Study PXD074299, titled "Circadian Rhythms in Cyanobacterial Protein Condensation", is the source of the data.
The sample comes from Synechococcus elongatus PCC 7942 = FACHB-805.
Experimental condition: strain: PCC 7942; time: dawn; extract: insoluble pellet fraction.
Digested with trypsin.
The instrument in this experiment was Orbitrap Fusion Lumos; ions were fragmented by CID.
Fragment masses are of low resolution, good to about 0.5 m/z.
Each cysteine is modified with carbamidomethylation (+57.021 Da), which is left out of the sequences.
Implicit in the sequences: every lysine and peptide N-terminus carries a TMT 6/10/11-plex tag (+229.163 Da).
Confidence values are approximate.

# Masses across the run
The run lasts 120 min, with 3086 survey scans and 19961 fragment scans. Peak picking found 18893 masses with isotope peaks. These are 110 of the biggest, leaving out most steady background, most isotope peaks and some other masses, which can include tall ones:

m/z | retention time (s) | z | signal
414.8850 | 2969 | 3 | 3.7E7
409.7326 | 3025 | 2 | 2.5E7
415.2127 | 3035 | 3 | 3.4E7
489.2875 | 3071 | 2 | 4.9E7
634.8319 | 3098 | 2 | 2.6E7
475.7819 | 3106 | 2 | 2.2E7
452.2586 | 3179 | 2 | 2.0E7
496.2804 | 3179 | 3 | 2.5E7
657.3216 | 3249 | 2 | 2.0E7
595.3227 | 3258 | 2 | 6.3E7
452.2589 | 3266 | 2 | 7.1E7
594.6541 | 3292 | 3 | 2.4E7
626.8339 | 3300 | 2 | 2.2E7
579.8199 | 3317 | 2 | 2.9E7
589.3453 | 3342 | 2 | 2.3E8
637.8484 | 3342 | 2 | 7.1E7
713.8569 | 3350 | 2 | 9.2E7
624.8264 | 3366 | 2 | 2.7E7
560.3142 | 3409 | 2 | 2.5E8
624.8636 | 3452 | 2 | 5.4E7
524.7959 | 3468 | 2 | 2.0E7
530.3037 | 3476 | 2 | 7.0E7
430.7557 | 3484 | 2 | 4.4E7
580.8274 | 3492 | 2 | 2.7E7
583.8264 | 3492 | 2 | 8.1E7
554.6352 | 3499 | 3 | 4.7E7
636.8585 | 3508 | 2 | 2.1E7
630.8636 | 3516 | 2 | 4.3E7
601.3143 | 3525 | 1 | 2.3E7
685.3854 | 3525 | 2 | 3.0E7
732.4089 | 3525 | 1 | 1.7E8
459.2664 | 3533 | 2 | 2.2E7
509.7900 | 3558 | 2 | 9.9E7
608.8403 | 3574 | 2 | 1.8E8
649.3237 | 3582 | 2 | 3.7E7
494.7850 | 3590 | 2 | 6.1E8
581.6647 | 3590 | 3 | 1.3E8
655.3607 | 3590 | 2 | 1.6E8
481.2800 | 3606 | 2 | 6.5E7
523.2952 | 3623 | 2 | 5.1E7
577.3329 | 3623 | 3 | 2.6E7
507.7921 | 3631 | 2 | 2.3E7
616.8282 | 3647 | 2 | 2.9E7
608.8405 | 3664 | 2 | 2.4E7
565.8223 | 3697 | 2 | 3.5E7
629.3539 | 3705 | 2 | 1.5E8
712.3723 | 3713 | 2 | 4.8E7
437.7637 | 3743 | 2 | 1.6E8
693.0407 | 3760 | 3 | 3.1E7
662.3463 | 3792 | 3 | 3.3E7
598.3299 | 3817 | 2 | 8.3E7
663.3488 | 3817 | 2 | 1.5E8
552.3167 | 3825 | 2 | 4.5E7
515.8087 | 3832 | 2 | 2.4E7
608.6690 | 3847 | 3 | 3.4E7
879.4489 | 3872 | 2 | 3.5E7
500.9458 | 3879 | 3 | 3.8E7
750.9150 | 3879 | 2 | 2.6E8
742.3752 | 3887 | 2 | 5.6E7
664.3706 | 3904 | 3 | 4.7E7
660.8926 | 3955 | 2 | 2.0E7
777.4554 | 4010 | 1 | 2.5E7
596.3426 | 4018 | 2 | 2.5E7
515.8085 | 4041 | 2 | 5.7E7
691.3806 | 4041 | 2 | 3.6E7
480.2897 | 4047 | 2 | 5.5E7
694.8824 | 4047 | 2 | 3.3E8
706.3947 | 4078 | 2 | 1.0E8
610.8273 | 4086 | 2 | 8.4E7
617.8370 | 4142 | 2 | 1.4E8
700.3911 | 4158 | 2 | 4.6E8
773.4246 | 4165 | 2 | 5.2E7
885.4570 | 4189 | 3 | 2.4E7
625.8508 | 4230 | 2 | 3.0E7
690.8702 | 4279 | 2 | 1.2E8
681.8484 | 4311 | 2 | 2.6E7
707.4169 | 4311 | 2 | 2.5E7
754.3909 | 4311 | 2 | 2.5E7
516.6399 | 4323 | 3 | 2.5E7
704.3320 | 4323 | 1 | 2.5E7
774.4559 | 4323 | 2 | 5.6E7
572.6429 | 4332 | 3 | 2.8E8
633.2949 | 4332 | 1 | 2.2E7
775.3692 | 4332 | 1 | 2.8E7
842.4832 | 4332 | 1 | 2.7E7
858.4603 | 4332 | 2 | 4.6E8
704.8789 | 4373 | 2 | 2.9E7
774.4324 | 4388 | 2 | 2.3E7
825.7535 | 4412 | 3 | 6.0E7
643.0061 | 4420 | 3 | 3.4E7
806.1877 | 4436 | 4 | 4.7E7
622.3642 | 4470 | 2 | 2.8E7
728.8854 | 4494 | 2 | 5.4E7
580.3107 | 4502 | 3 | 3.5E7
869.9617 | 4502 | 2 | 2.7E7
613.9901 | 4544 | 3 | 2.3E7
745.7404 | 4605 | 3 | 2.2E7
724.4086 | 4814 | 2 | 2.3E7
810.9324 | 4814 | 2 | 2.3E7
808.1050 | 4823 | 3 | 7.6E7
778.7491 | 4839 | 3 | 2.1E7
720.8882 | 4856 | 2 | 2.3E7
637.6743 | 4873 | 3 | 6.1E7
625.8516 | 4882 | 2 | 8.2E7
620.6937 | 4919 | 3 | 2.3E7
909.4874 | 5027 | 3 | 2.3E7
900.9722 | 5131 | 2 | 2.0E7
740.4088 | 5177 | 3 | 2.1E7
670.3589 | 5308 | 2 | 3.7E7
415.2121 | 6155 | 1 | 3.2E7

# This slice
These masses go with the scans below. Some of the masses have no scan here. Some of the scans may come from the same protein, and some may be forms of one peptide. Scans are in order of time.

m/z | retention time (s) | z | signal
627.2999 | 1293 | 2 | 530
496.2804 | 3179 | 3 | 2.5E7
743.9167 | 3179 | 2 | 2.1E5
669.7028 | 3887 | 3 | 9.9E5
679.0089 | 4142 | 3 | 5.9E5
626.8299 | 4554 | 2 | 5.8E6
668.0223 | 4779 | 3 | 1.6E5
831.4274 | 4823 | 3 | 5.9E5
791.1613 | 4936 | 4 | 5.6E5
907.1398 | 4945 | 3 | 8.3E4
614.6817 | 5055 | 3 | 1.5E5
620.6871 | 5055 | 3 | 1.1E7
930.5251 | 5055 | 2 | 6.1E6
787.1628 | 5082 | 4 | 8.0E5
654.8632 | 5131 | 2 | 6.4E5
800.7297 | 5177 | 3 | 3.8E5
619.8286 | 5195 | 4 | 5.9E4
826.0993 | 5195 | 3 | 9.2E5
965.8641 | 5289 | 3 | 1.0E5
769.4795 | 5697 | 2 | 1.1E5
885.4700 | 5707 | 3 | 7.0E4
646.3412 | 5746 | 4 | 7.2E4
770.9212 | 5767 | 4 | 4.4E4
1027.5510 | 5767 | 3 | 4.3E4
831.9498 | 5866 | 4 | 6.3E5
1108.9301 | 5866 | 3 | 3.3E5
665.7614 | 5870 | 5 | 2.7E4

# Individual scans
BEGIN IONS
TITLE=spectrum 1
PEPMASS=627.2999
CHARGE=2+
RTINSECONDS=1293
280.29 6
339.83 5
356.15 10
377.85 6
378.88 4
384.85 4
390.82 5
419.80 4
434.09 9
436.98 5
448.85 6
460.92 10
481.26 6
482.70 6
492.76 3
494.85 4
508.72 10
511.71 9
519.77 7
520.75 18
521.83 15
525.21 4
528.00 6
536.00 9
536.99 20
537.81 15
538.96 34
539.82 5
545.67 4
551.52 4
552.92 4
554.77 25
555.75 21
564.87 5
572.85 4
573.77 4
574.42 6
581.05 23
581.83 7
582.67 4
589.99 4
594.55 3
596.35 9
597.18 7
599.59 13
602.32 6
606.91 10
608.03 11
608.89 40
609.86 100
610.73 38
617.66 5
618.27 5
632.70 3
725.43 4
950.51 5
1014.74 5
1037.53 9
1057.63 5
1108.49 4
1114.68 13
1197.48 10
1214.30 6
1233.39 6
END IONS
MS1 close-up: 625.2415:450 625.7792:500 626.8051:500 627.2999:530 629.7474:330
Candidate sequences: unknown

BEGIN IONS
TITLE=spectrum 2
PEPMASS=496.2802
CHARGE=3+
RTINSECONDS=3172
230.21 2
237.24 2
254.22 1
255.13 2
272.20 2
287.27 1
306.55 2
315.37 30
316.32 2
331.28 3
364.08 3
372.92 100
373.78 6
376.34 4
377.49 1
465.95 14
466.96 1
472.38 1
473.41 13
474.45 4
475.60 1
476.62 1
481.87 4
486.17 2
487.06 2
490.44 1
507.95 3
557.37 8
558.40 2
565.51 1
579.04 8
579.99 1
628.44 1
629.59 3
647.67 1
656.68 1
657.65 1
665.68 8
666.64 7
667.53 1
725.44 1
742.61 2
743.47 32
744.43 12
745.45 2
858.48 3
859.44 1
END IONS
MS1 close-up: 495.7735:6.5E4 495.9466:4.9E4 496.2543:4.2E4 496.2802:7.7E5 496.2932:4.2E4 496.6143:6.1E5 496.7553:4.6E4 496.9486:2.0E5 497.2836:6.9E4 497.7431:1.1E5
Candidate sequences:
- TPEADDRPK [confident]
From: Leucine--tRNA ligase (leuS, Q31LW9)
Explained peaks: 372.92 -> y4++, 743.47 -> b5, 465.95 -> y6++, 473.41 -> y2, 579.04 -> y8++, 557.37 -> b3, 474.45 -> y2 M+1, 376.34 -> y1, 507.95 -> b7++, 331.28 -> b1, 858.48 -> b6, 629.59 -> y3, 558.40 -> b3 M+1, 628.44 -> b4, 859.44 -> b6 M+1, 377.49 -> y1 M+1

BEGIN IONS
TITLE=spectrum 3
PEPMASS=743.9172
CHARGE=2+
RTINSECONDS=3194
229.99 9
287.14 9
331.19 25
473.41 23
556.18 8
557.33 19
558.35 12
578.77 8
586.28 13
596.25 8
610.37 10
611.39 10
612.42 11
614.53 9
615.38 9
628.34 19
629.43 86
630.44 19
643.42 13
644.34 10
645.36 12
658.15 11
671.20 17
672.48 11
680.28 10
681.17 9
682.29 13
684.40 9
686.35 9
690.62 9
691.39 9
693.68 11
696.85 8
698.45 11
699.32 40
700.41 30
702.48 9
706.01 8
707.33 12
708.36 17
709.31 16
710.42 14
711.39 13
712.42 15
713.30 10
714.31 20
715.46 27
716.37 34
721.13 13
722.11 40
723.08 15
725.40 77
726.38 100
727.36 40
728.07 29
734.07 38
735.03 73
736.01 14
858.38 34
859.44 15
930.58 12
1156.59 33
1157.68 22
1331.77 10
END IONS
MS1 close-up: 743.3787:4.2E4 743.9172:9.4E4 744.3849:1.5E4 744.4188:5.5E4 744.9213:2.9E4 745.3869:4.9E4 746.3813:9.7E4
The same neutral mass as scan 2, in a different charge state and at about the same time. The peaks in common include that scan's b1, b3, b4, b6, y2, y3 and y8++.
Candidate sequences:
- TPEADDRPK [confident]
From: Leucine--tRNA ligase (leuS, Q31LW9)
Explained peaks: 629.43 -> y3, 725.40 -> b5-H2O, 735.03 -> prec-H2O++, 858.38 -> b6, 1156.59 -> y8, 331.19 -> b1, 473.41 -> y2, 1157.68 -> y8 M+1, 557.33 -> b3, 628.34 -> b4, 630.44 -> y3 M+1, 859.44 -> y5, 930.58 -> y6, 612.42 -> y3-NH3, 611.39 -> y3-H2O, 610.37 -> b4-H2O, 578.77 -> y8++

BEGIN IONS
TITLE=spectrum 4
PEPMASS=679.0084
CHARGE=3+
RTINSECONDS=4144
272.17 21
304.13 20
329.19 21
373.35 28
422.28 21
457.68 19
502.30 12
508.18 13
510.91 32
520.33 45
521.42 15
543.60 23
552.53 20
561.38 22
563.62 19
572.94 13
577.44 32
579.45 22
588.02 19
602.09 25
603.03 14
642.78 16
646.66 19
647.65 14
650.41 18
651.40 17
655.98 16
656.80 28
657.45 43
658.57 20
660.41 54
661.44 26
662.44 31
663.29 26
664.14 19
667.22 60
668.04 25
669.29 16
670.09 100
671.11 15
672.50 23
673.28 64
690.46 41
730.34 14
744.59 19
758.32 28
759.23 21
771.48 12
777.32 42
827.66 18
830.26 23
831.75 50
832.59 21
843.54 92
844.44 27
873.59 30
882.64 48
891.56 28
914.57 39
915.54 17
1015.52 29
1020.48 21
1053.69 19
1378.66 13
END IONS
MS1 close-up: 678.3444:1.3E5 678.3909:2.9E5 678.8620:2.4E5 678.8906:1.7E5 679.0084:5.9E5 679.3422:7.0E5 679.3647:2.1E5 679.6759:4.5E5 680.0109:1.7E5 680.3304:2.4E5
Candidate sequences:
- FAELSNETAGEHFTPR [confident]
From: site-specific DNA-methyltransferase (adenine-specific) (Synpcc7942_1060, Q31PC9)
Explained peaks: 843.54 -> y7, 831.75 -> b13++, 882.64 -> b14++, 520.33 -> y4, 657.45 -> y5, 690.46 -> b4, 914.57 -> y8, 510.91 -> b7++, 577.44 -> b3, 873.59 -> b6-H2O or b14-H2O++, 1015.52 -> y9, 758.32 -> b12++, 373.35 -> y3, 891.56 -> b6, 844.44 -> y7 M+1, 672.50 -> b4-H2O, 830.26 -> y15++, 561.38 -> b8++, 1020.48 -> b7, 422.28 -> y7++, 272.17 -> y2, 552.53 -> b8-H2O++, 658.57 -> y5 M+1, 588.02 -> b9-H2O++, 457.68 -> y8++, 915.54 -> y8 M+1, 521.42 -> y4 M+1, 572.94 -> y10++, 1378.66 -> b11

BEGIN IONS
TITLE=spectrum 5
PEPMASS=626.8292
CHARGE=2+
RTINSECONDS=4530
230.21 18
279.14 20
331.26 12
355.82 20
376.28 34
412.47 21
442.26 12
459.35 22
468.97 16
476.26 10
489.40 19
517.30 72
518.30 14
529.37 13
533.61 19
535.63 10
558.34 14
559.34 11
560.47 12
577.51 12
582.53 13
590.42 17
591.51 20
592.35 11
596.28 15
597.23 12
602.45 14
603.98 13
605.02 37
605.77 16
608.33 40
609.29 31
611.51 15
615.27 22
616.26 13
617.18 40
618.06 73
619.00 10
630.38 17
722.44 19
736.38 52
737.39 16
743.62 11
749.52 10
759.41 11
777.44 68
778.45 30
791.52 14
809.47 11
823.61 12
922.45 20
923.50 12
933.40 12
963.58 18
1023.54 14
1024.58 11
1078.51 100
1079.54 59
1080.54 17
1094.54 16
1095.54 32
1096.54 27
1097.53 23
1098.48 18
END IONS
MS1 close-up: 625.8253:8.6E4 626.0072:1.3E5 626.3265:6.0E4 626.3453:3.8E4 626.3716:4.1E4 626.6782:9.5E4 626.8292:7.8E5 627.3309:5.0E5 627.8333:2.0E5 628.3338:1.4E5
Candidate sequences:
- TGELFWDR [confident]
From: Diguanylate cyclase/phosphodiesterase with PAS/PAC sensor(S) (Synpcc7942_1859, Q31M30)
Explained peaks: 1078.51 -> b7, 618.06 -> prec-H2O++, 517.30 -> b3, 777.44 -> b5, 1079.54 -> b7 M+1, 736.38 -> y5, 778.45 -> b5 M+1, 922.45 -> y7, 963.58 -> b6, 630.38 -> b4, 737.39 -> y5 M+1, 518.30 -> b3 M+1, 923.50 -> y7 M+1, 331.26 -> b1, 759.41 -> b5-H2O, 476.26 -> y3

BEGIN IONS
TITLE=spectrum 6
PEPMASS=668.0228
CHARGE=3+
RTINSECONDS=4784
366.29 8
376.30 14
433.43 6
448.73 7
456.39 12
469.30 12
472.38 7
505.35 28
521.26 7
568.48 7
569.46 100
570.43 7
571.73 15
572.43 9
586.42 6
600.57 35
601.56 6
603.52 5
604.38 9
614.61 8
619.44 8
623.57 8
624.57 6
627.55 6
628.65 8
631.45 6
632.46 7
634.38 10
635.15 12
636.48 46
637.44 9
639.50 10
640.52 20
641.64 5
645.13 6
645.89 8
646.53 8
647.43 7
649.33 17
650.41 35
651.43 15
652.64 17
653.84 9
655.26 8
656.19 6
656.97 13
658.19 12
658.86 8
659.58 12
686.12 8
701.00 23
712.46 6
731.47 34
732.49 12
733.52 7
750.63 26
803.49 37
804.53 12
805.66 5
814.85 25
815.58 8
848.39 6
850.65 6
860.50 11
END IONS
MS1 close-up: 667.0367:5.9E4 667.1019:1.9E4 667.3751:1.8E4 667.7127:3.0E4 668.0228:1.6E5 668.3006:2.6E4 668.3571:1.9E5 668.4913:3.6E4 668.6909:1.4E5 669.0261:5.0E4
Candidate sequences:
- M[+15.9949]VPTEPELEPIFAAGR [leaning]
- MVP[+15.9949]TEPELEPIFAAGR [doubtful]
The fragments leave the site open.
From: Dihydroorotase, multifunctional complex type (Synpcc7942_0488, Q31QZ9), if the peptide is right
Explained peaks (top candidate): 636.48 -> b9++, 803.49 -> b5, 600.57 -> y11++, 731.47 -> y7, 732.49 -> y7 M+1, 804.53 -> b5 M+1, 860.50 -> y8, 634.38 -> y6, 521.26 -> y5

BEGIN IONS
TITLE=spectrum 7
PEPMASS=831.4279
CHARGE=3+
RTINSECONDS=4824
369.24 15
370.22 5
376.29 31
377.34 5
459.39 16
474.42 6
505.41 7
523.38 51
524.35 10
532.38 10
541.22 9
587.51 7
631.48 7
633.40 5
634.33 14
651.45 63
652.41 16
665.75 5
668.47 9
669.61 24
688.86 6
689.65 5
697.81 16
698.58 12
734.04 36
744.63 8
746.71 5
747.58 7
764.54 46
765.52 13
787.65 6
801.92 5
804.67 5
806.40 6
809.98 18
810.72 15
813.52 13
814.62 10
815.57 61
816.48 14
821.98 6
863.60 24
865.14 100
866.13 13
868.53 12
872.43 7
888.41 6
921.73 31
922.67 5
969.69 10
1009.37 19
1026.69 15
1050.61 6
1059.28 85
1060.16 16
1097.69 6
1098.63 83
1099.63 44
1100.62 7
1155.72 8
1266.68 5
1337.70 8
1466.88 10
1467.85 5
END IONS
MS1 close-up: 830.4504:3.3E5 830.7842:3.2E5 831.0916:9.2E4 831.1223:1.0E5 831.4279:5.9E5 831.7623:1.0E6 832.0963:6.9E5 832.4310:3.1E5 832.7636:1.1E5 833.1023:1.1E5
Candidate sequences:
- YQFAETEPAAEYVLQM[+15.9949]K [confident]
From: Gluconokinase (Synpcc7942_0148, Q31RY9)
Explained peaks: 865.14 -> b13++, 1059.28 -> b16++, 1098.63 -> b7, 651.45 -> y3, 815.57 -> b12++, 523.38 -> y2, 764.54 -> y4, 1099.63 -> b7 M+1, 734.04 -> b11++, 921.73 -> b14++, 376.29 -> y1, 669.61 -> b10++, 863.60 -> y5, 697.81 -> y10++, 652.41 -> y3 M+1, 1026.69 -> y6, 765.52 -> y4 M+1, 868.53 -> b5, 1466.88 -> b11, 969.69 -> b6, 524.35 -> y2 M+1, 668.47 -> b3, 1155.72 -> y7, 1337.70 -> b10, 747.58 -> y4-NH3, 505.41 -> y2-H2O, 806.40 -> b12-H2O++, 1266.68 -> b9, 633.40 -> y3-H2O, 377.34 -> y1 M+1, 1467.85 -> b11 M+1

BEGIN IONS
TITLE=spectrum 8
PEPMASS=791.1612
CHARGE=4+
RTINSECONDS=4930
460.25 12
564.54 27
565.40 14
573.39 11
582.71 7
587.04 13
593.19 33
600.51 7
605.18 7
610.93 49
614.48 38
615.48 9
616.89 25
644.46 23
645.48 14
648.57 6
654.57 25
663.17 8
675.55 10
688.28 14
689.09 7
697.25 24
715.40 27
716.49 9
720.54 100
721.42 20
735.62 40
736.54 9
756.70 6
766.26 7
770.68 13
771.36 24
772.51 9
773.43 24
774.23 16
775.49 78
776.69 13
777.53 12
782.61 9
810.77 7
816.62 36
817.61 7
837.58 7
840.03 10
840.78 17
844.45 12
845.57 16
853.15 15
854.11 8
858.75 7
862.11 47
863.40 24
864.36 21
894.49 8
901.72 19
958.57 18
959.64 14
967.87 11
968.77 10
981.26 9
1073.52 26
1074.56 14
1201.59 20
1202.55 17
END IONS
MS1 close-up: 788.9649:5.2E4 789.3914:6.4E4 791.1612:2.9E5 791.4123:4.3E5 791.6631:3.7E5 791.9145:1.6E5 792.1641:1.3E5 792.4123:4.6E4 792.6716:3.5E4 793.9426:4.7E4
Candidate sequences:
- EFM[+15.9949]LAGPHVPDLHSAIQDNEAALLATR [confident]
From: Dihydroorotase, multifunctional complex type (Synpcc7942_0488, Q31QZ9)
Explained peaks: 720.54 -> b11++, 862.11 -> y16++, 735.62 -> b18+++, 614.48 -> b9++, 816.62 -> b20+++, 593.19 -> b14+++, 715.40 -> y7, 1073.52 -> y10, 644.46 -> y6, 1201.59 -> y11, 958.57 -> y9, 1202.55 -> y11 M+1, 845.57 -> b13++, 1074.56 -> y10 M+1, 959.64 -> y9 M+1, 844.45 -> y8, 460.25 -> y4, 573.39 -> y5, 981.26 -> b16++, 716.49 -> y7 M+1, 894.49 -> b6, 766.26 -> b4, 756.70 -> y21+++

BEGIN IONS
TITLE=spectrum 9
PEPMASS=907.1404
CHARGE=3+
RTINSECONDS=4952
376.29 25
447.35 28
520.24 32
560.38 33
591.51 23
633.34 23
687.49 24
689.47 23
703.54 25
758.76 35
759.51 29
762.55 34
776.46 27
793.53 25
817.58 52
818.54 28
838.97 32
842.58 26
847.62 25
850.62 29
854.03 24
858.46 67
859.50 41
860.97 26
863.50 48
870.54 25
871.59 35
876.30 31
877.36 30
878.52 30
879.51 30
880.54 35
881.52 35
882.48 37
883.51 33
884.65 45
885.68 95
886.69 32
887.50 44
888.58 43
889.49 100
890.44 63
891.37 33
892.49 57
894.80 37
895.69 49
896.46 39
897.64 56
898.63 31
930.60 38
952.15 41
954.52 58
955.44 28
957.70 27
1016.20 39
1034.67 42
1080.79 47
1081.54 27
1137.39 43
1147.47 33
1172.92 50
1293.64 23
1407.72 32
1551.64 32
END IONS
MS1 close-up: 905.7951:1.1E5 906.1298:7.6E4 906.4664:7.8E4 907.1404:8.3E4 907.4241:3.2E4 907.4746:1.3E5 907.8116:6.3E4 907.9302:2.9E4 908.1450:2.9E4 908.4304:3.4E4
Candidate sequences:
- NINDTLGHSYGDCLLQEIAK [confident]
From: Diguanylate cyclase/phosphodiesterase with PAS/PAC sensor(S) (Synpcc7942_1859, Q31M30)
Explained peaks: 817.58 -> y5, 1172.92 -> b19++, 895.69 -> b14++, 1080.79 -> b17++, 1137.39 -> b18++, 952.15 -> b15++, 1016.20 -> b16++, 930.60 -> y6, 758.76 -> b12++, 560.38 -> y3, 838.97 -> b13++, 818.54 -> y5 M+1, 447.35 -> y2, 957.70 -> b7, 376.29 -> y1, 591.51 -> b9++, 689.47 -> y4

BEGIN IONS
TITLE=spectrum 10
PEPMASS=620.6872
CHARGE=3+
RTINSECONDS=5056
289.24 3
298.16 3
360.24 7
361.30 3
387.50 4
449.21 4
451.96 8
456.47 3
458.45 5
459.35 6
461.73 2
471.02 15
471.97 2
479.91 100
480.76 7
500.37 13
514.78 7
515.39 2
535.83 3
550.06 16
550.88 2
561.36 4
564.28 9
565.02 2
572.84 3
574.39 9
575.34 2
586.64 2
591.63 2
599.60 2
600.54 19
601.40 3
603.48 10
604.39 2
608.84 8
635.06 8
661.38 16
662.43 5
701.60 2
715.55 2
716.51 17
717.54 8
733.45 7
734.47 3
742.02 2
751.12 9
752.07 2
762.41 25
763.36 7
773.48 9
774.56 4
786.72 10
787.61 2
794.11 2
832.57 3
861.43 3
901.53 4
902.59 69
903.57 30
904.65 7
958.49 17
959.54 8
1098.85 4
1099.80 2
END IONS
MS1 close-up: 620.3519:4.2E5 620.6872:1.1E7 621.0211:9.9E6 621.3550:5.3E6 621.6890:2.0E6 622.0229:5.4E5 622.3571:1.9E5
Candidate sequences:
- IIFLGEPVTSDVANR [confident]
From: ATP-dependent Clp protease proteolytic subunit 1 (clpP1, P54415)
Explained peaks: 479.91 -> y9++, 902.59 -> b6, 903.57 -> b6 M+1, 762.41 -> y7, 600.54 -> b9++, 716.51 -> b4, 958.49 -> y9, 661.38 -> y6, 550.06 -> b8++, 471.02 -> y9-H2O++, 500.37 -> b7++, 603.48 -> b3, 786.72 -> b13++, 751.12 -> b12++, 773.48 -> b5, 574.39 -> y5, 451.96 -> b6++, 717.54 -> b4 M+1, 959.54 -> y9 M+1, 763.36 -> y7 M+1, 360.24 -> y3, 459.35 -> y4, 662.43 -> y6 M+1, 1098.85 -> b8, 774.56 -> b5 M+1, 289.24 -> y2, 861.43 -> y8, 572.84 -> y11++, 456.47 -> b2, 701.60 -> b11++, 604.39 -> b3 M+1, 1099.80 -> b8 M+1, 575.34 -> y5 M+1

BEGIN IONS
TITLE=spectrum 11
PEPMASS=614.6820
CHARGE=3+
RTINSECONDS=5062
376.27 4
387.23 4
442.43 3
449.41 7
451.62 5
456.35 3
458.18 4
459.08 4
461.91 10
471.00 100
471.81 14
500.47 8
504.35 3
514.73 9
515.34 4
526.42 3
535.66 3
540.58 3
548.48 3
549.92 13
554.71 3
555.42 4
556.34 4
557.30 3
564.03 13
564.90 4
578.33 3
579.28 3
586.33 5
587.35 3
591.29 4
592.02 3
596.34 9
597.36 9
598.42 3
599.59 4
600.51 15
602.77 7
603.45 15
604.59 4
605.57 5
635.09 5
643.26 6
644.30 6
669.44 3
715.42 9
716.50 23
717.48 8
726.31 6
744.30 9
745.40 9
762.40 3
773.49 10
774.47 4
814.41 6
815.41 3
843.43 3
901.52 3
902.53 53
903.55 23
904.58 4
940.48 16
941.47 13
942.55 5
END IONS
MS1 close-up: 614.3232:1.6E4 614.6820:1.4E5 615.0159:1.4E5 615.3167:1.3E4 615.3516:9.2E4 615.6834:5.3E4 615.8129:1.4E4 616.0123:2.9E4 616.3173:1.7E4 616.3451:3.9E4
Candidate sequences:
- IIFLGEPVTSD[-18.0106]VANR [doubtful]
- IIFLGEPVT[-18.0106]SDVANR [doubtful]
- IIFLGEPVTS[-18.0106]DVANR [doubtful]
The fragments leave the site open.
From: ATP-dependent Clp protease proteolytic subunit 1 (clpP1, P54415)
Explained peaks (top candidate): 471.00 -> y9++, 902.53 -> b6, 903.55 -> b6 M+1, 716.50 -> b4, 940.48 -> y9, 600.51 -> b9++, 603.45 -> b3, 564.03 -> y11++, 549.92 -> b8++, 773.49 -> b5, 461.91 -> y9-H2O++, 744.30 -> y7, 717.48 -> b4 M+1, 643.26 -> y6, 604.59 -> b3 M+1, 556.34 -> y5, 774.47 -> b5 M+1, 456.35 -> b2, 843.43 -> y8

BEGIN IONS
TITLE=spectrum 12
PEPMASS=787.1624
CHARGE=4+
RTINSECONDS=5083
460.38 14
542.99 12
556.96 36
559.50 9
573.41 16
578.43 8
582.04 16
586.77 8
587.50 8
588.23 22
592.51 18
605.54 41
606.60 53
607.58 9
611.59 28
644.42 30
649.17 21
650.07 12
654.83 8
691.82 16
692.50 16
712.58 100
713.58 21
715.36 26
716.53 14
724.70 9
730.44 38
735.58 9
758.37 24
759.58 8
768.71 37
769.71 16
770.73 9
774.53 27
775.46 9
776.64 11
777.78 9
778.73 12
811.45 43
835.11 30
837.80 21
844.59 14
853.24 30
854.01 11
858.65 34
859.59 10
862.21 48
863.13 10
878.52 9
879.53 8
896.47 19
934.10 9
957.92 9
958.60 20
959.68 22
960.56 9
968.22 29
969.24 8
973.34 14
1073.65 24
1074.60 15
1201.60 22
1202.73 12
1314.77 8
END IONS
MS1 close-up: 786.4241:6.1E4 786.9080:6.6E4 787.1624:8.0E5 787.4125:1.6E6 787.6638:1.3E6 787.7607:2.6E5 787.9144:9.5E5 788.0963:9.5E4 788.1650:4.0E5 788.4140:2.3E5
Compared with scan 8, the neutral mass is about 16.00 Da lighter. Shared peaks include that scan's y5, y6, y7, y8, y9, y10, y11 and y16++. Shifted by that mass, divided by the ion's charge: that scan's b6 to 878.52, b9++ to 606.60, b11++ to 712.58, b13++ to 837.80, b16++ to 973.34.
Candidate sequences:
- EFMLAGPHVPDLHSAIQDNEAALLATR [confident]
From: Dihydroorotase, multifunctional complex type (Synpcc7942_0488, Q31QZ9)
Explained peaks: 712.58 -> b11++, 606.60 -> b9++, 862.21 -> y16++, 811.45 -> b20+++, 730.44 -> b18+++, 556.96 -> b8++, 858.65 -> b22+++, 835.11 -> b21+++, 644.42 -> y6, 968.22 -> y18++, 611.59 -> b15+++, 715.36 -> y7, 1073.65 -> y10, 1201.60 -> y11, 837.80 -> b13++, 958.60 -> y9, 573.41 -> y5, 1074.60 -> y10 M+1, 460.38 -> y4, 716.53 -> y7 M+1, 844.59 -> y8, 973.34 -> b16++, 1202.73 -> y11 M+1, 878.52 -> b6, 934.10 -> b24+++, 1314.77 -> y12, 654.83 -> b10++

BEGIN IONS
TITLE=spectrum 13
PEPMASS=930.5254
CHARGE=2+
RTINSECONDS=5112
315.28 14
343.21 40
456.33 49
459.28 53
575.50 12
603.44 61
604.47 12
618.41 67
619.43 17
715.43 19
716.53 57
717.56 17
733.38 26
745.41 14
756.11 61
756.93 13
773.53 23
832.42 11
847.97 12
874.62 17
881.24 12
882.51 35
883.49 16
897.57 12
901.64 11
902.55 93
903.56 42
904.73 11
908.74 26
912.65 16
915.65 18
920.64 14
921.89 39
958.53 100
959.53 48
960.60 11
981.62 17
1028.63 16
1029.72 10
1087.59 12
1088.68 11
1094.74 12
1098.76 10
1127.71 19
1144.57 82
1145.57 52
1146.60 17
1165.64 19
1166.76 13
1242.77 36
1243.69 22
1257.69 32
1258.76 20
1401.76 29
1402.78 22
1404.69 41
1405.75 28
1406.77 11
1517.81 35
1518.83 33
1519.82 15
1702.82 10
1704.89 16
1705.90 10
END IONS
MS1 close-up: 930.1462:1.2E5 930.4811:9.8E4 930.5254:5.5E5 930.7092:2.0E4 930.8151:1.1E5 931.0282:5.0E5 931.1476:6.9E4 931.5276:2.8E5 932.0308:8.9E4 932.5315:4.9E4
Same neutral mass as scan 10, at another charge. Recurring here: scan 10's b2, b3, b4, b5, b6, b8, y4 and y9.
Candidate sequences:
- IIFLGEPVTSDVANR [confident]
From: ATP-dependent Clp protease proteolytic subunit 1 (clpP1, P54415)
Explained peaks: 958.53 -> y9, 902.55 -> b6, 1144.57 -> y11, 603.44 -> b3, 716.53 -> b4, 459.28 -> y4, 1145.57 -> y11 M+1, 456.33 -> b2, 959.53 -> y9 M+1, 903.56 -> b6 M+1, 1404.69 -> y13, 343.21 -> b1, 921.89 -> prec-H2O++, 1517.81 -> y14, 1518.83 -> y14 M+1, 1257.69 -> y12, 1401.76 -> b11, 1405.75 -> y13 M+1, 773.53 -> b5, 1402.78 -> b11 M+1, 1258.76 -> y12 M+1, 717.56 -> b4 M+1, 981.62 -> b7-H2O, 874.62 -> a6, 745.41 -> y7-NH3 or a5, 315.28 -> a1, 575.50 -> a3, 604.47 -> b3 M+1, 1087.59 -> y10, 1098.76 -> b8

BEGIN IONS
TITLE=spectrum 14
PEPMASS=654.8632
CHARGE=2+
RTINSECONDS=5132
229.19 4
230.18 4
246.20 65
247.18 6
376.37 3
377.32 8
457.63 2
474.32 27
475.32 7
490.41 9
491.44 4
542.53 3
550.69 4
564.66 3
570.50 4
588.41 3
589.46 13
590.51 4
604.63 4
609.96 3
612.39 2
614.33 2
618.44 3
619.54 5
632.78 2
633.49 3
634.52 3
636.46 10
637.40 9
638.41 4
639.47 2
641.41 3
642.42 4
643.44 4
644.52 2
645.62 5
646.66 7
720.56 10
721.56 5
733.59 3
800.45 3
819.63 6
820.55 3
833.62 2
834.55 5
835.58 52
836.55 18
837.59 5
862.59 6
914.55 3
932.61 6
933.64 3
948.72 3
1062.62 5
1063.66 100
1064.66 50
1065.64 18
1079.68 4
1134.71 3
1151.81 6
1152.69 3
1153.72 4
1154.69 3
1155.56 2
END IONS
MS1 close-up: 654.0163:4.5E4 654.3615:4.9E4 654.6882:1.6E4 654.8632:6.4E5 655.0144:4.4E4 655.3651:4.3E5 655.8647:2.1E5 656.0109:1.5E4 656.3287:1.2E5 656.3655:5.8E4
Candidate sequences:
- FLVMDLDAR [confident]
From: Gluconokinase (Synpcc7942_0148, Q31RY9)
Explained peaks: 1063.66 -> b7, 246.20 -> y2, 835.58 -> b5, 1064.66 -> b7 M+1, 474.32 -> y4, 836.55 -> b5 M+1, 589.46 -> b3 or y5, 720.56 -> b4, 490.41 -> b2, 377.32 -> b1, 475.32 -> y4 M+1, 932.61 -> y8, 819.63 -> y7, 721.56 -> b4 M+1, 948.72 -> b6, 1134.71 -> b8, 914.55 -> y8-H2O, 933.64 -> y8 M+1, 820.55 -> y7 M+1

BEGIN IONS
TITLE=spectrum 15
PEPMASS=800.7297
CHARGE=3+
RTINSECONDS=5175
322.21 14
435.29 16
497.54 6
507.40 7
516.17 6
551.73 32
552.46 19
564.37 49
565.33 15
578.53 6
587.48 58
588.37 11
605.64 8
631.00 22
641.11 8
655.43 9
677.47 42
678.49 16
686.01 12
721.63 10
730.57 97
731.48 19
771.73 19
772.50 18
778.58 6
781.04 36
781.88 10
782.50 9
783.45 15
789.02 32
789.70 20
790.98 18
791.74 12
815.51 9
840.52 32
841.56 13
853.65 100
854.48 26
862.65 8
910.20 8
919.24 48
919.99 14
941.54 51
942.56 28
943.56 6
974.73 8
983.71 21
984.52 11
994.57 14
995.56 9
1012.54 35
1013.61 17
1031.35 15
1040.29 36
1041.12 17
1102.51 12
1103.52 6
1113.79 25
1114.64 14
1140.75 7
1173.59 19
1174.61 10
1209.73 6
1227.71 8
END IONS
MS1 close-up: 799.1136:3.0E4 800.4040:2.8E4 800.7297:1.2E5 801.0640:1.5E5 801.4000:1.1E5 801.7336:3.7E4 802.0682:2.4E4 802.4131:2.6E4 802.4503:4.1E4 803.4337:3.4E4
Candidate sequences:
- VYYCTDAASQATYIELFR [confident]
From: ATP-binding region, ATPase-like (SEM0037, Q79N42)
Explained peaks: 853.65 -> b13-H2O++, 730.57 -> b11++, 587.48 -> b8++, 941.54 -> y7, 564.37 -> y4, 919.24 -> b14++, 677.47 -> y5, 781.04 -> b12++, 1040.29 -> b16++, 1012.54 -> y8, 840.52 -> y6, 942.56 -> y7 M+1, 1113.79 -> b17++, 631.00 -> b9++, 983.71 -> b15++, 1173.59 -> b8, 1013.61 -> y8 M+1, 678.49 -> y5 M+1, 435.29 -> y3, 565.33 -> y4 M+1, 322.21 -> y2, 994.57 -> y8-H2O, 841.56 -> y6 M+1, 1102.51 -> b7, 1174.61 -> b8 M+1, 655.43 -> b3, 815.51 -> b4, 862.65 -> b13++, 910.20 -> b14-H2O++, 974.73 -> b15-H2O++, 1227.71 -> y10, 1140.75 -> y9, 1103.52 -> b7 M+1, 1209.73 -> y10-H2O

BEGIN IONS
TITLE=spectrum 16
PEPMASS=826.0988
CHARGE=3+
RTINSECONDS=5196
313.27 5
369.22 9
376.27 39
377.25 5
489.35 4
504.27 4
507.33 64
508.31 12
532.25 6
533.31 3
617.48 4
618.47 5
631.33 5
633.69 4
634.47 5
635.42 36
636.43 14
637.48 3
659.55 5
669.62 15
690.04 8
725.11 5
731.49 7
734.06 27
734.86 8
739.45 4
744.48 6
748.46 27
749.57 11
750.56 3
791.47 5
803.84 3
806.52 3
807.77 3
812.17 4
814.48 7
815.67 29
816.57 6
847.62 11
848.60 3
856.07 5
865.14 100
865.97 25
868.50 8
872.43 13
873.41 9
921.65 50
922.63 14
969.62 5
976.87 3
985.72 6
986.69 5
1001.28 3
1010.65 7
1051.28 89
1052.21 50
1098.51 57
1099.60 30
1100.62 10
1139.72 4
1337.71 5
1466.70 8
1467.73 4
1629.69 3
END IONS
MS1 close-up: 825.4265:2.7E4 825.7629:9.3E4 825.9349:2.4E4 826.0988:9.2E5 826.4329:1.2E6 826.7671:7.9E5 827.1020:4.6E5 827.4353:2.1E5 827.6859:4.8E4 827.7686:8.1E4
Relative to scan 7, the neutral mass is about 15.99 Da lighter. Recurring here: scan 7's b10, b10++, b11, b11++, b12++, b13++, b14++ and y1. Moved by the same mass, divided by the ion's charge: that scan's b16++ to 1051.28, y2 to 507.33, y3 to 635.42, y4 to 748.46, y5 to 847.62.
Candidate sequences:
- YQFAETEPAAEYVLQMK [confident]
From: Gluconokinase (Synpcc7942_0148, Q31RY9)
Explained peaks: 865.14 -> b13++, 1051.28 -> b16++, 507.33 -> y2, 1098.51 -> b7, 921.65 -> b14++, 376.27 -> y1, 635.42 -> y3, 1099.60 -> b7 M+1, 815.67 -> b12++, 748.46 -> y4, 734.06 -> b11++, 669.62 -> b10++, 636.43 -> y3 M+1, 508.31 -> y2 M+1, 749.57 -> y4 M+1, 847.62 -> y5, 868.50 -> b5, 690.04 -> y10++, 1466.70 -> b11, 1010.65 -> y6, 731.49 -> y4-NH3, 985.72 -> b15++, 377.25 -> y1 M+1, 1337.71 -> b10, 856.07 -> b13-H2O++, 739.45 -> b4, 617.48 -> y3-H2O, 504.27 -> b2-NH3, 489.35 -> y2-H2O, 1139.72 -> y7, 1467.73 -> b11 M+1, 1629.69 -> b12, 806.52 -> b12-H2O++, 848.60 -> y5 M+1

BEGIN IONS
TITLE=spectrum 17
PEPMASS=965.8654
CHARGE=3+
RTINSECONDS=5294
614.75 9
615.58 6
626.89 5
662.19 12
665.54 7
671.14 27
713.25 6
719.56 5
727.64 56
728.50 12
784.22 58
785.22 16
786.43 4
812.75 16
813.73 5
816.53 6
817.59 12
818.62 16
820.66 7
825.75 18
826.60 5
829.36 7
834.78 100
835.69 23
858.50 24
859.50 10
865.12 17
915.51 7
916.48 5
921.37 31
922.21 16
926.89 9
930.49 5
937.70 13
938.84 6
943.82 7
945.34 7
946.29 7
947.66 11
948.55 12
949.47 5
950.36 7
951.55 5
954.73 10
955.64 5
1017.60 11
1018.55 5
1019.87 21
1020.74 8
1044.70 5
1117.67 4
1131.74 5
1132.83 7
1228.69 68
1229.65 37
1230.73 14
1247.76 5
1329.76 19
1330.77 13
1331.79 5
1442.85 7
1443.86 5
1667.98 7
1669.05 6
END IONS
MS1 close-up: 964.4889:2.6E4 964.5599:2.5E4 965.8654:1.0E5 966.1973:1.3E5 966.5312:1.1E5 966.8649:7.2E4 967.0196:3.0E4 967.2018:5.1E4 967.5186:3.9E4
Candidate sequences:
- RVEALEQLTALLTPSGEPVNTSANR [confident]
From: Plasmid maintenance protein (pmaB, Q53573)
Explained peaks: 834.78 -> b13++, 1228.69 -> y12, 784.22 -> b12++, 727.64 -> b11++, 1229.65 -> y12 M+1, 921.37 -> y18++, 671.14 -> b10++, 858.50 -> y8, 1019.87 -> b17++, 1329.76 -> y13, 825.75 -> b13-H2O++, 1330.77 -> y13 M+1, 662.19 -> y6 or b10-H2O++, 859.50 -> y8 M+1, 926.89 -> b15++, 614.75 -> y12++, 1442.85 -> y14, 1667.98 -> b13, 946.29 -> b16-H2O++, 665.54 -> y13++, 1669.05 -> b13 M+1, 1131.74 -> y11, 1044.70 -> y10, 1443.86 -> y14 M+1, 1117.67 -> b19++

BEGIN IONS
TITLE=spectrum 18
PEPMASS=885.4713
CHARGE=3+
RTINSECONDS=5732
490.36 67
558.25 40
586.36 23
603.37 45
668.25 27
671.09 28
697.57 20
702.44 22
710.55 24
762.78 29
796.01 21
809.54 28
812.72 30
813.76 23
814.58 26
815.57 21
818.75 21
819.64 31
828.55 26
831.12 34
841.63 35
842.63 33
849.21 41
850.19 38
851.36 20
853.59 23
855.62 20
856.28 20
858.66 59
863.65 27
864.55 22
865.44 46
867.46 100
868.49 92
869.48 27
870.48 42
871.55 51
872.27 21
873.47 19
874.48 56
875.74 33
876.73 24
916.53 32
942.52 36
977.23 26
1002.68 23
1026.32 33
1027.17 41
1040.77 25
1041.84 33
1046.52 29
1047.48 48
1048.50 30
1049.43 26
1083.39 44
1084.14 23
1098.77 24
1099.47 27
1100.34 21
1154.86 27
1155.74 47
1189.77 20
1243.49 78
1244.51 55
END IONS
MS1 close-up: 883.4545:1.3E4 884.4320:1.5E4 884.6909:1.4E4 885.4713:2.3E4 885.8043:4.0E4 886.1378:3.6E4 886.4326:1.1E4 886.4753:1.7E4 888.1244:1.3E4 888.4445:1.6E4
Candidate sequences:
- TYCDFMPVPIALEGEVLNK [fairly confident]
From: ATP-binding region, ATPase-like (SEM0037, Q79N42)
Explained peaks: 1243.49 -> b8, 490.36 -> y2, 1244.51 -> b8 M+1, 1047.48 -> b6, 603.37 -> y3, 1083.39 -> b17++, 1026.32 -> b16++, 916.53 -> b5, 819.64 -> b12++, 1048.50 -> b6 M+1, 762.78 -> b11++, 671.09 -> b9++, 977.23 -> b15++, 586.36 -> y3-NH3, 702.44 -> y4, 697.57 -> y11-H2O++

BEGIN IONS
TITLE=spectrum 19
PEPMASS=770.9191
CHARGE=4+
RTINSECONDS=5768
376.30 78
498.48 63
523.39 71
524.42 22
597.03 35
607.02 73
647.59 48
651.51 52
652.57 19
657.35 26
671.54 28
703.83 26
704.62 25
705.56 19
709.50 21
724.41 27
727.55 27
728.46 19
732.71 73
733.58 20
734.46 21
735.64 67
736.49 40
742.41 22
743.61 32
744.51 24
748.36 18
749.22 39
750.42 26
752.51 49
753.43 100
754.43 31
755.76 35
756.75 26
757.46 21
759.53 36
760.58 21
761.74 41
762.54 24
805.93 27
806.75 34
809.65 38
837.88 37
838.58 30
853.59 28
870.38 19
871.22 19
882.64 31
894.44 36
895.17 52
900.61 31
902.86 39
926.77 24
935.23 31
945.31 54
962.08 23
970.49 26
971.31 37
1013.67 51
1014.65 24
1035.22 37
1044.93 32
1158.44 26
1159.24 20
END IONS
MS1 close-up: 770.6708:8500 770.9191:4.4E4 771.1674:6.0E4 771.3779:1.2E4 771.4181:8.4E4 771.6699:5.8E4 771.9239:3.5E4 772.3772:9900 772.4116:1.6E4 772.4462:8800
Candidate sequences:
- WVVNATIQAEEFGITQANIDQFK [confident]
From: Extracellular solute-binding protein, family 3 (Synpcc7942_0246, Q31RP1)
Explained peaks: 376.30 -> y1, 732.71 -> y11++, 523.39 -> y2, 945.31 -> b15++, 651.51 -> y3, 1013.67 -> b7, 809.65 -> b12++, 837.88 -> b13++, 894.44 -> b14++, 1044.93 -> b17++, 900.61 -> b6, 935.23 -> y14++, 805.93 -> y12++, 1158.44 -> b19++, 970.49 -> y15++, 1014.65 -> b7 M+1, 524.42 -> y2 M+1, 652.57 -> y3 M+1, 870.38 -> y13++

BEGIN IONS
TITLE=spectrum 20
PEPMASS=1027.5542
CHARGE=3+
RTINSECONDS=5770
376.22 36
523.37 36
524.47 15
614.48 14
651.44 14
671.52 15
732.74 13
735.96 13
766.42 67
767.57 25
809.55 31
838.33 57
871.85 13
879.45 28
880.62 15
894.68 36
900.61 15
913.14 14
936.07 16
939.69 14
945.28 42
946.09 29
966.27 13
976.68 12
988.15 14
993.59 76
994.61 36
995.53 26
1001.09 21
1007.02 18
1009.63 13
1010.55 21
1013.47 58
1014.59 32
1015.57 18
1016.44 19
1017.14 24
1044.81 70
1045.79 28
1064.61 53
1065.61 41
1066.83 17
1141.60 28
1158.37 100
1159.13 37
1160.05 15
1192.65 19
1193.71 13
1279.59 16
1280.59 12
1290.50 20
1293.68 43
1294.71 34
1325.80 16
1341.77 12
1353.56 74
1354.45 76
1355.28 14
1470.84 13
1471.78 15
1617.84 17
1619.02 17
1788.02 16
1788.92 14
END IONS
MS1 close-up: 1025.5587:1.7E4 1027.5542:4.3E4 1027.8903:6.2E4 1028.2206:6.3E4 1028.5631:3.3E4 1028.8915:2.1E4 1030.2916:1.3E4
Same neutral mass as scan 19, in a different charge state and at about the same time. The peaks in common include that scan's b14++, b15++, b17++, b19++, y1, y2, y3 and y11++.
Candidate sequences:
- WVVNATIQAEEFGITQANIDQFK [confident]
From: Extracellular solute-binding protein, family 3 (Synpcc7942_0246, Q31RP1)
Explained peaks: 1158.37 -> b19++, 993.59 -> y6, 1353.56 -> b22++, 1044.81 -> b17++, 766.42 -> y4, 1013.47 -> b7, 838.33 -> b13++, 1064.61 -> y7, 1293.68 -> y9, 945.28 -> b15++, 1065.61 -> y7 M+1, 523.37 -> y2, 894.68 -> b14++, 994.61 -> y6 M+1, 376.22 -> y1, 1294.71 -> y9 M+1, 1014.59 -> b7 M+1, 809.55 -> b12++, 879.45 -> y5, 1141.60 -> b8 or y18++, 767.57 -> y4 M+1, 1192.65 -> y8, 1617.84 -> b12, 1619.02 -> b12 M+1, 1279.59 -> b21++, 1788.02 -> b14, 936.07 -> b15-H2O++, 524.47 -> y2 M+1, 1471.78 -> b11 M+1, 880.62 -> y5 M+1, 900.61 -> b6, 671.52 -> b10++, 651.44 -> y3, 614.48 -> b3, 1788.92 -> b14 M+1, 1470.84 -> b11, 1193.71 -> y8 M+1, 732.74 -> y11++, 735.96 -> b11++, 1341.77 -> b10

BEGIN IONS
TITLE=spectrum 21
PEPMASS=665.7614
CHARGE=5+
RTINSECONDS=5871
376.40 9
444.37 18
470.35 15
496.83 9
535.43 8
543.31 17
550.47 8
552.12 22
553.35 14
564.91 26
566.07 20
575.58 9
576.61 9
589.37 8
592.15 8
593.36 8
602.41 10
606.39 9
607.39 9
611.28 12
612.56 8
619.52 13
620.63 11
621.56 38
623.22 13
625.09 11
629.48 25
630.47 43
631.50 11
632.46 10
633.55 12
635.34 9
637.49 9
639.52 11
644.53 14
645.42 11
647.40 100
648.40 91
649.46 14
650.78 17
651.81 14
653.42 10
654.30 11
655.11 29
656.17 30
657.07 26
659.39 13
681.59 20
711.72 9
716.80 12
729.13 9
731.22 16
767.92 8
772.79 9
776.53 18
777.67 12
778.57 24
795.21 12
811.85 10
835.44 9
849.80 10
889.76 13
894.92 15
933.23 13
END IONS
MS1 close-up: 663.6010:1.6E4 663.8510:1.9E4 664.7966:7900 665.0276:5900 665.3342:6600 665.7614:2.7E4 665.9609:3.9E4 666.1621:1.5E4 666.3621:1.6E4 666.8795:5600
Candidate sequences:
- TSLQYGIQQLVEIANEAGGHDNITVVAVR [fairly confident]
From: Protein serine/threonine phosphatase (Synpcc7942_1515, Q31N24)
Explained peaks: 776.53 -> y15++, 444.37 -> y4, 543.31 -> y5, 644.53 -> y6, 659.39 -> b4, 933.23 -> y18++

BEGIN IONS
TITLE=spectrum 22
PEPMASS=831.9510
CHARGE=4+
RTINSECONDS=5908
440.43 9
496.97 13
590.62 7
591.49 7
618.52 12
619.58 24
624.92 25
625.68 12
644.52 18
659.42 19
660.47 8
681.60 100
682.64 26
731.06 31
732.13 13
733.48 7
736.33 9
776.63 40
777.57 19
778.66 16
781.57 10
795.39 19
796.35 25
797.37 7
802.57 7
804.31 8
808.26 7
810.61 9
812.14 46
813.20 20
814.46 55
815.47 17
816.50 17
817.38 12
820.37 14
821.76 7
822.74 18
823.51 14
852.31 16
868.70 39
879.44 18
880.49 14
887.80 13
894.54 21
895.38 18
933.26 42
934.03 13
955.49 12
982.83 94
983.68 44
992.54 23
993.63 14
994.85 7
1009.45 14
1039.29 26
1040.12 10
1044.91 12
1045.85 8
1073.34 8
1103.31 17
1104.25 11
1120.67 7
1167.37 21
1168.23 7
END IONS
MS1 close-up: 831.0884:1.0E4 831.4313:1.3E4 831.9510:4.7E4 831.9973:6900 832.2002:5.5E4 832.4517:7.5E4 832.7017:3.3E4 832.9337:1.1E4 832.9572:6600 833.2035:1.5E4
The same neutral mass as scan 21, at another charge. Recurring here: scan 21's b4, y6, y15++ and y18++.
Candidate sequences:
- TSLQYGIQQLVEIANEAGGHDNITVVAVR [confident]
From: Protein serine/threonine phosphatase (Synpcc7942_1515, Q31N24)
Explained peaks: 681.60 -> b10++, 982.83 -> y19++, 812.14 -> y16++, 933.26 -> y18++, 776.63 -> y15++, 868.70 -> y17++, 731.06 -> b11++, 1039.29 -> y20++, 619.58 -> y12++, 992.54 -> b7, 1167.37 -> y22++, 659.42 -> b4, 644.52 -> y6, 879.44 -> b6, 1103.31 -> y21++, 1009.45 -> b16++, 993.63 -> b7 M+1, 887.80 -> b14++, 1044.91 -> b17++, 660.47 -> b4 M+1, 1073.34 -> b18++, 1120.67 -> b8

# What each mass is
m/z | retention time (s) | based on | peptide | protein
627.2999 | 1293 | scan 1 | unknown | -
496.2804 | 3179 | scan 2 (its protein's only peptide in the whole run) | TPEADDRPK | leuS (rests on one peptide)
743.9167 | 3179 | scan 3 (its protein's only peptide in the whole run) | TPEADDRPK | leuS (rests on one peptide)
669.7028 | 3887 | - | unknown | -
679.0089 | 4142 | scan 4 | FAELSNETAGEHFTPR | site-specific DNA-methyltransferase (adenine-specific) (Q31PC9)
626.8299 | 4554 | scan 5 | TGELFWDR | Diguanylate cyclase/phosphodiesterase with PAS/PAC sensor(S) (Q31M30)
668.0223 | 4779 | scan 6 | M[+15.9949]VPTEPELEPIFAAGR (uncertain) | Dihydroorotase, multifunctional complex type (Q31QZ9), if the peptide is right
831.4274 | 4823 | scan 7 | YQFAETEPAAEYVLQM[+15.9949]K | Gluconokinase (Q31RY9)
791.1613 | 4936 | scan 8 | EFM[+15.9949]LAGPHVPDLHSAIQDNEAALLATR | Dihydroorotase, multifunctional complex type (Q31QZ9)
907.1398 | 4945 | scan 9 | NINDTLGHSYGDCLLQEIAK | Diguanylate cyclase/phosphodiesterase with PAS/PAC sensor(S) (Q31M30)
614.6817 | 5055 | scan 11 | IIFLGEPVTSD[-18.0106]VANR (site uncertain) | clpP1
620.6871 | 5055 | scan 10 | IIFLGEPVTSDVANR | clpP1
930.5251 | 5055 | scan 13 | IIFLGEPVTSDVANR | clpP1
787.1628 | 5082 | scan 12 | EFMLAGPHVPDLHSAIQDNEAALLATR | Dihydroorotase, multifunctional complex type (Q31QZ9)
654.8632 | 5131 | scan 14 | FLVMDLDAR | Gluconokinase (Q31RY9)
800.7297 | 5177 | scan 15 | VYYCTDAASQATYIELFR | ATP-binding region, ATPase-like (Q79N42)
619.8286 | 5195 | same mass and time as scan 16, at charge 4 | YQFAETEPAAEYVLQMK | Gluconokinase (Q31RY9)
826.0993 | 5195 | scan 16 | YQFAETEPAAEYVLQMK | Gluconokinase (Q31RY9)
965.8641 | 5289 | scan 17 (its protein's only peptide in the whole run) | RVEALEQLTALLTPSGEPVNTSANR | pmaB (rests on one peptide)
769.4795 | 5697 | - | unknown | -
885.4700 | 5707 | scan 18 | TYCDFMPVPIALEGEVLNK | ATP-binding region, ATPase-like (Q79N42)
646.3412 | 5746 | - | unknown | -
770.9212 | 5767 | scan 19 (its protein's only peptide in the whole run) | WVVNATIQAEEFGITQANIDQFK | Extracellular solute-binding protein, family 3 (Q31RP1) (rests on one peptide)
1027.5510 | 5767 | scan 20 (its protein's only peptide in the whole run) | WVVNATIQAEEFGITQANIDQFK | Extracellular solute-binding protein, family 3 (Q31RP1) (rests on one peptide)
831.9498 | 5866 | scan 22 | TSLQYGIQQLVEIANEAGGHDNITVVAVR | Protein serine/threonine phosphatase (Q31N24)
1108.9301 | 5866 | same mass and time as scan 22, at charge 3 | TSLQYGIQQLVEIANEAGGHDNITVVAVR | Protein serine/threonine phosphatase (Q31N24)
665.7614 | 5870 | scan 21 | TSLQYGIQQLVEIANEAGGHDNITVVAVR | Protein serine/threonine phosphatase (Q31N24)

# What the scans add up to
- Scans 5 and 9: 2 peptides of Diguanylate cyclase/phosphodiesterase with PAS/PAC sensor(S) (Synpcc7942_1859, Q31M30). These scans cover residues 441-448 and 529-548 of its 917 residues.
- Scans 7, 14 and 16: 2 peptides of Gluconokinase (Synpcc7942_0148, Q31RY9). These scans cover residues 96-112 and 256-264 of its 514 residues.
- Scans 15 and 18: 2 peptides of ATP-binding region, ATPase-like (SEM0037, Q79N42). These scans cover residues 195-213 and 424-441 of its 638 residues.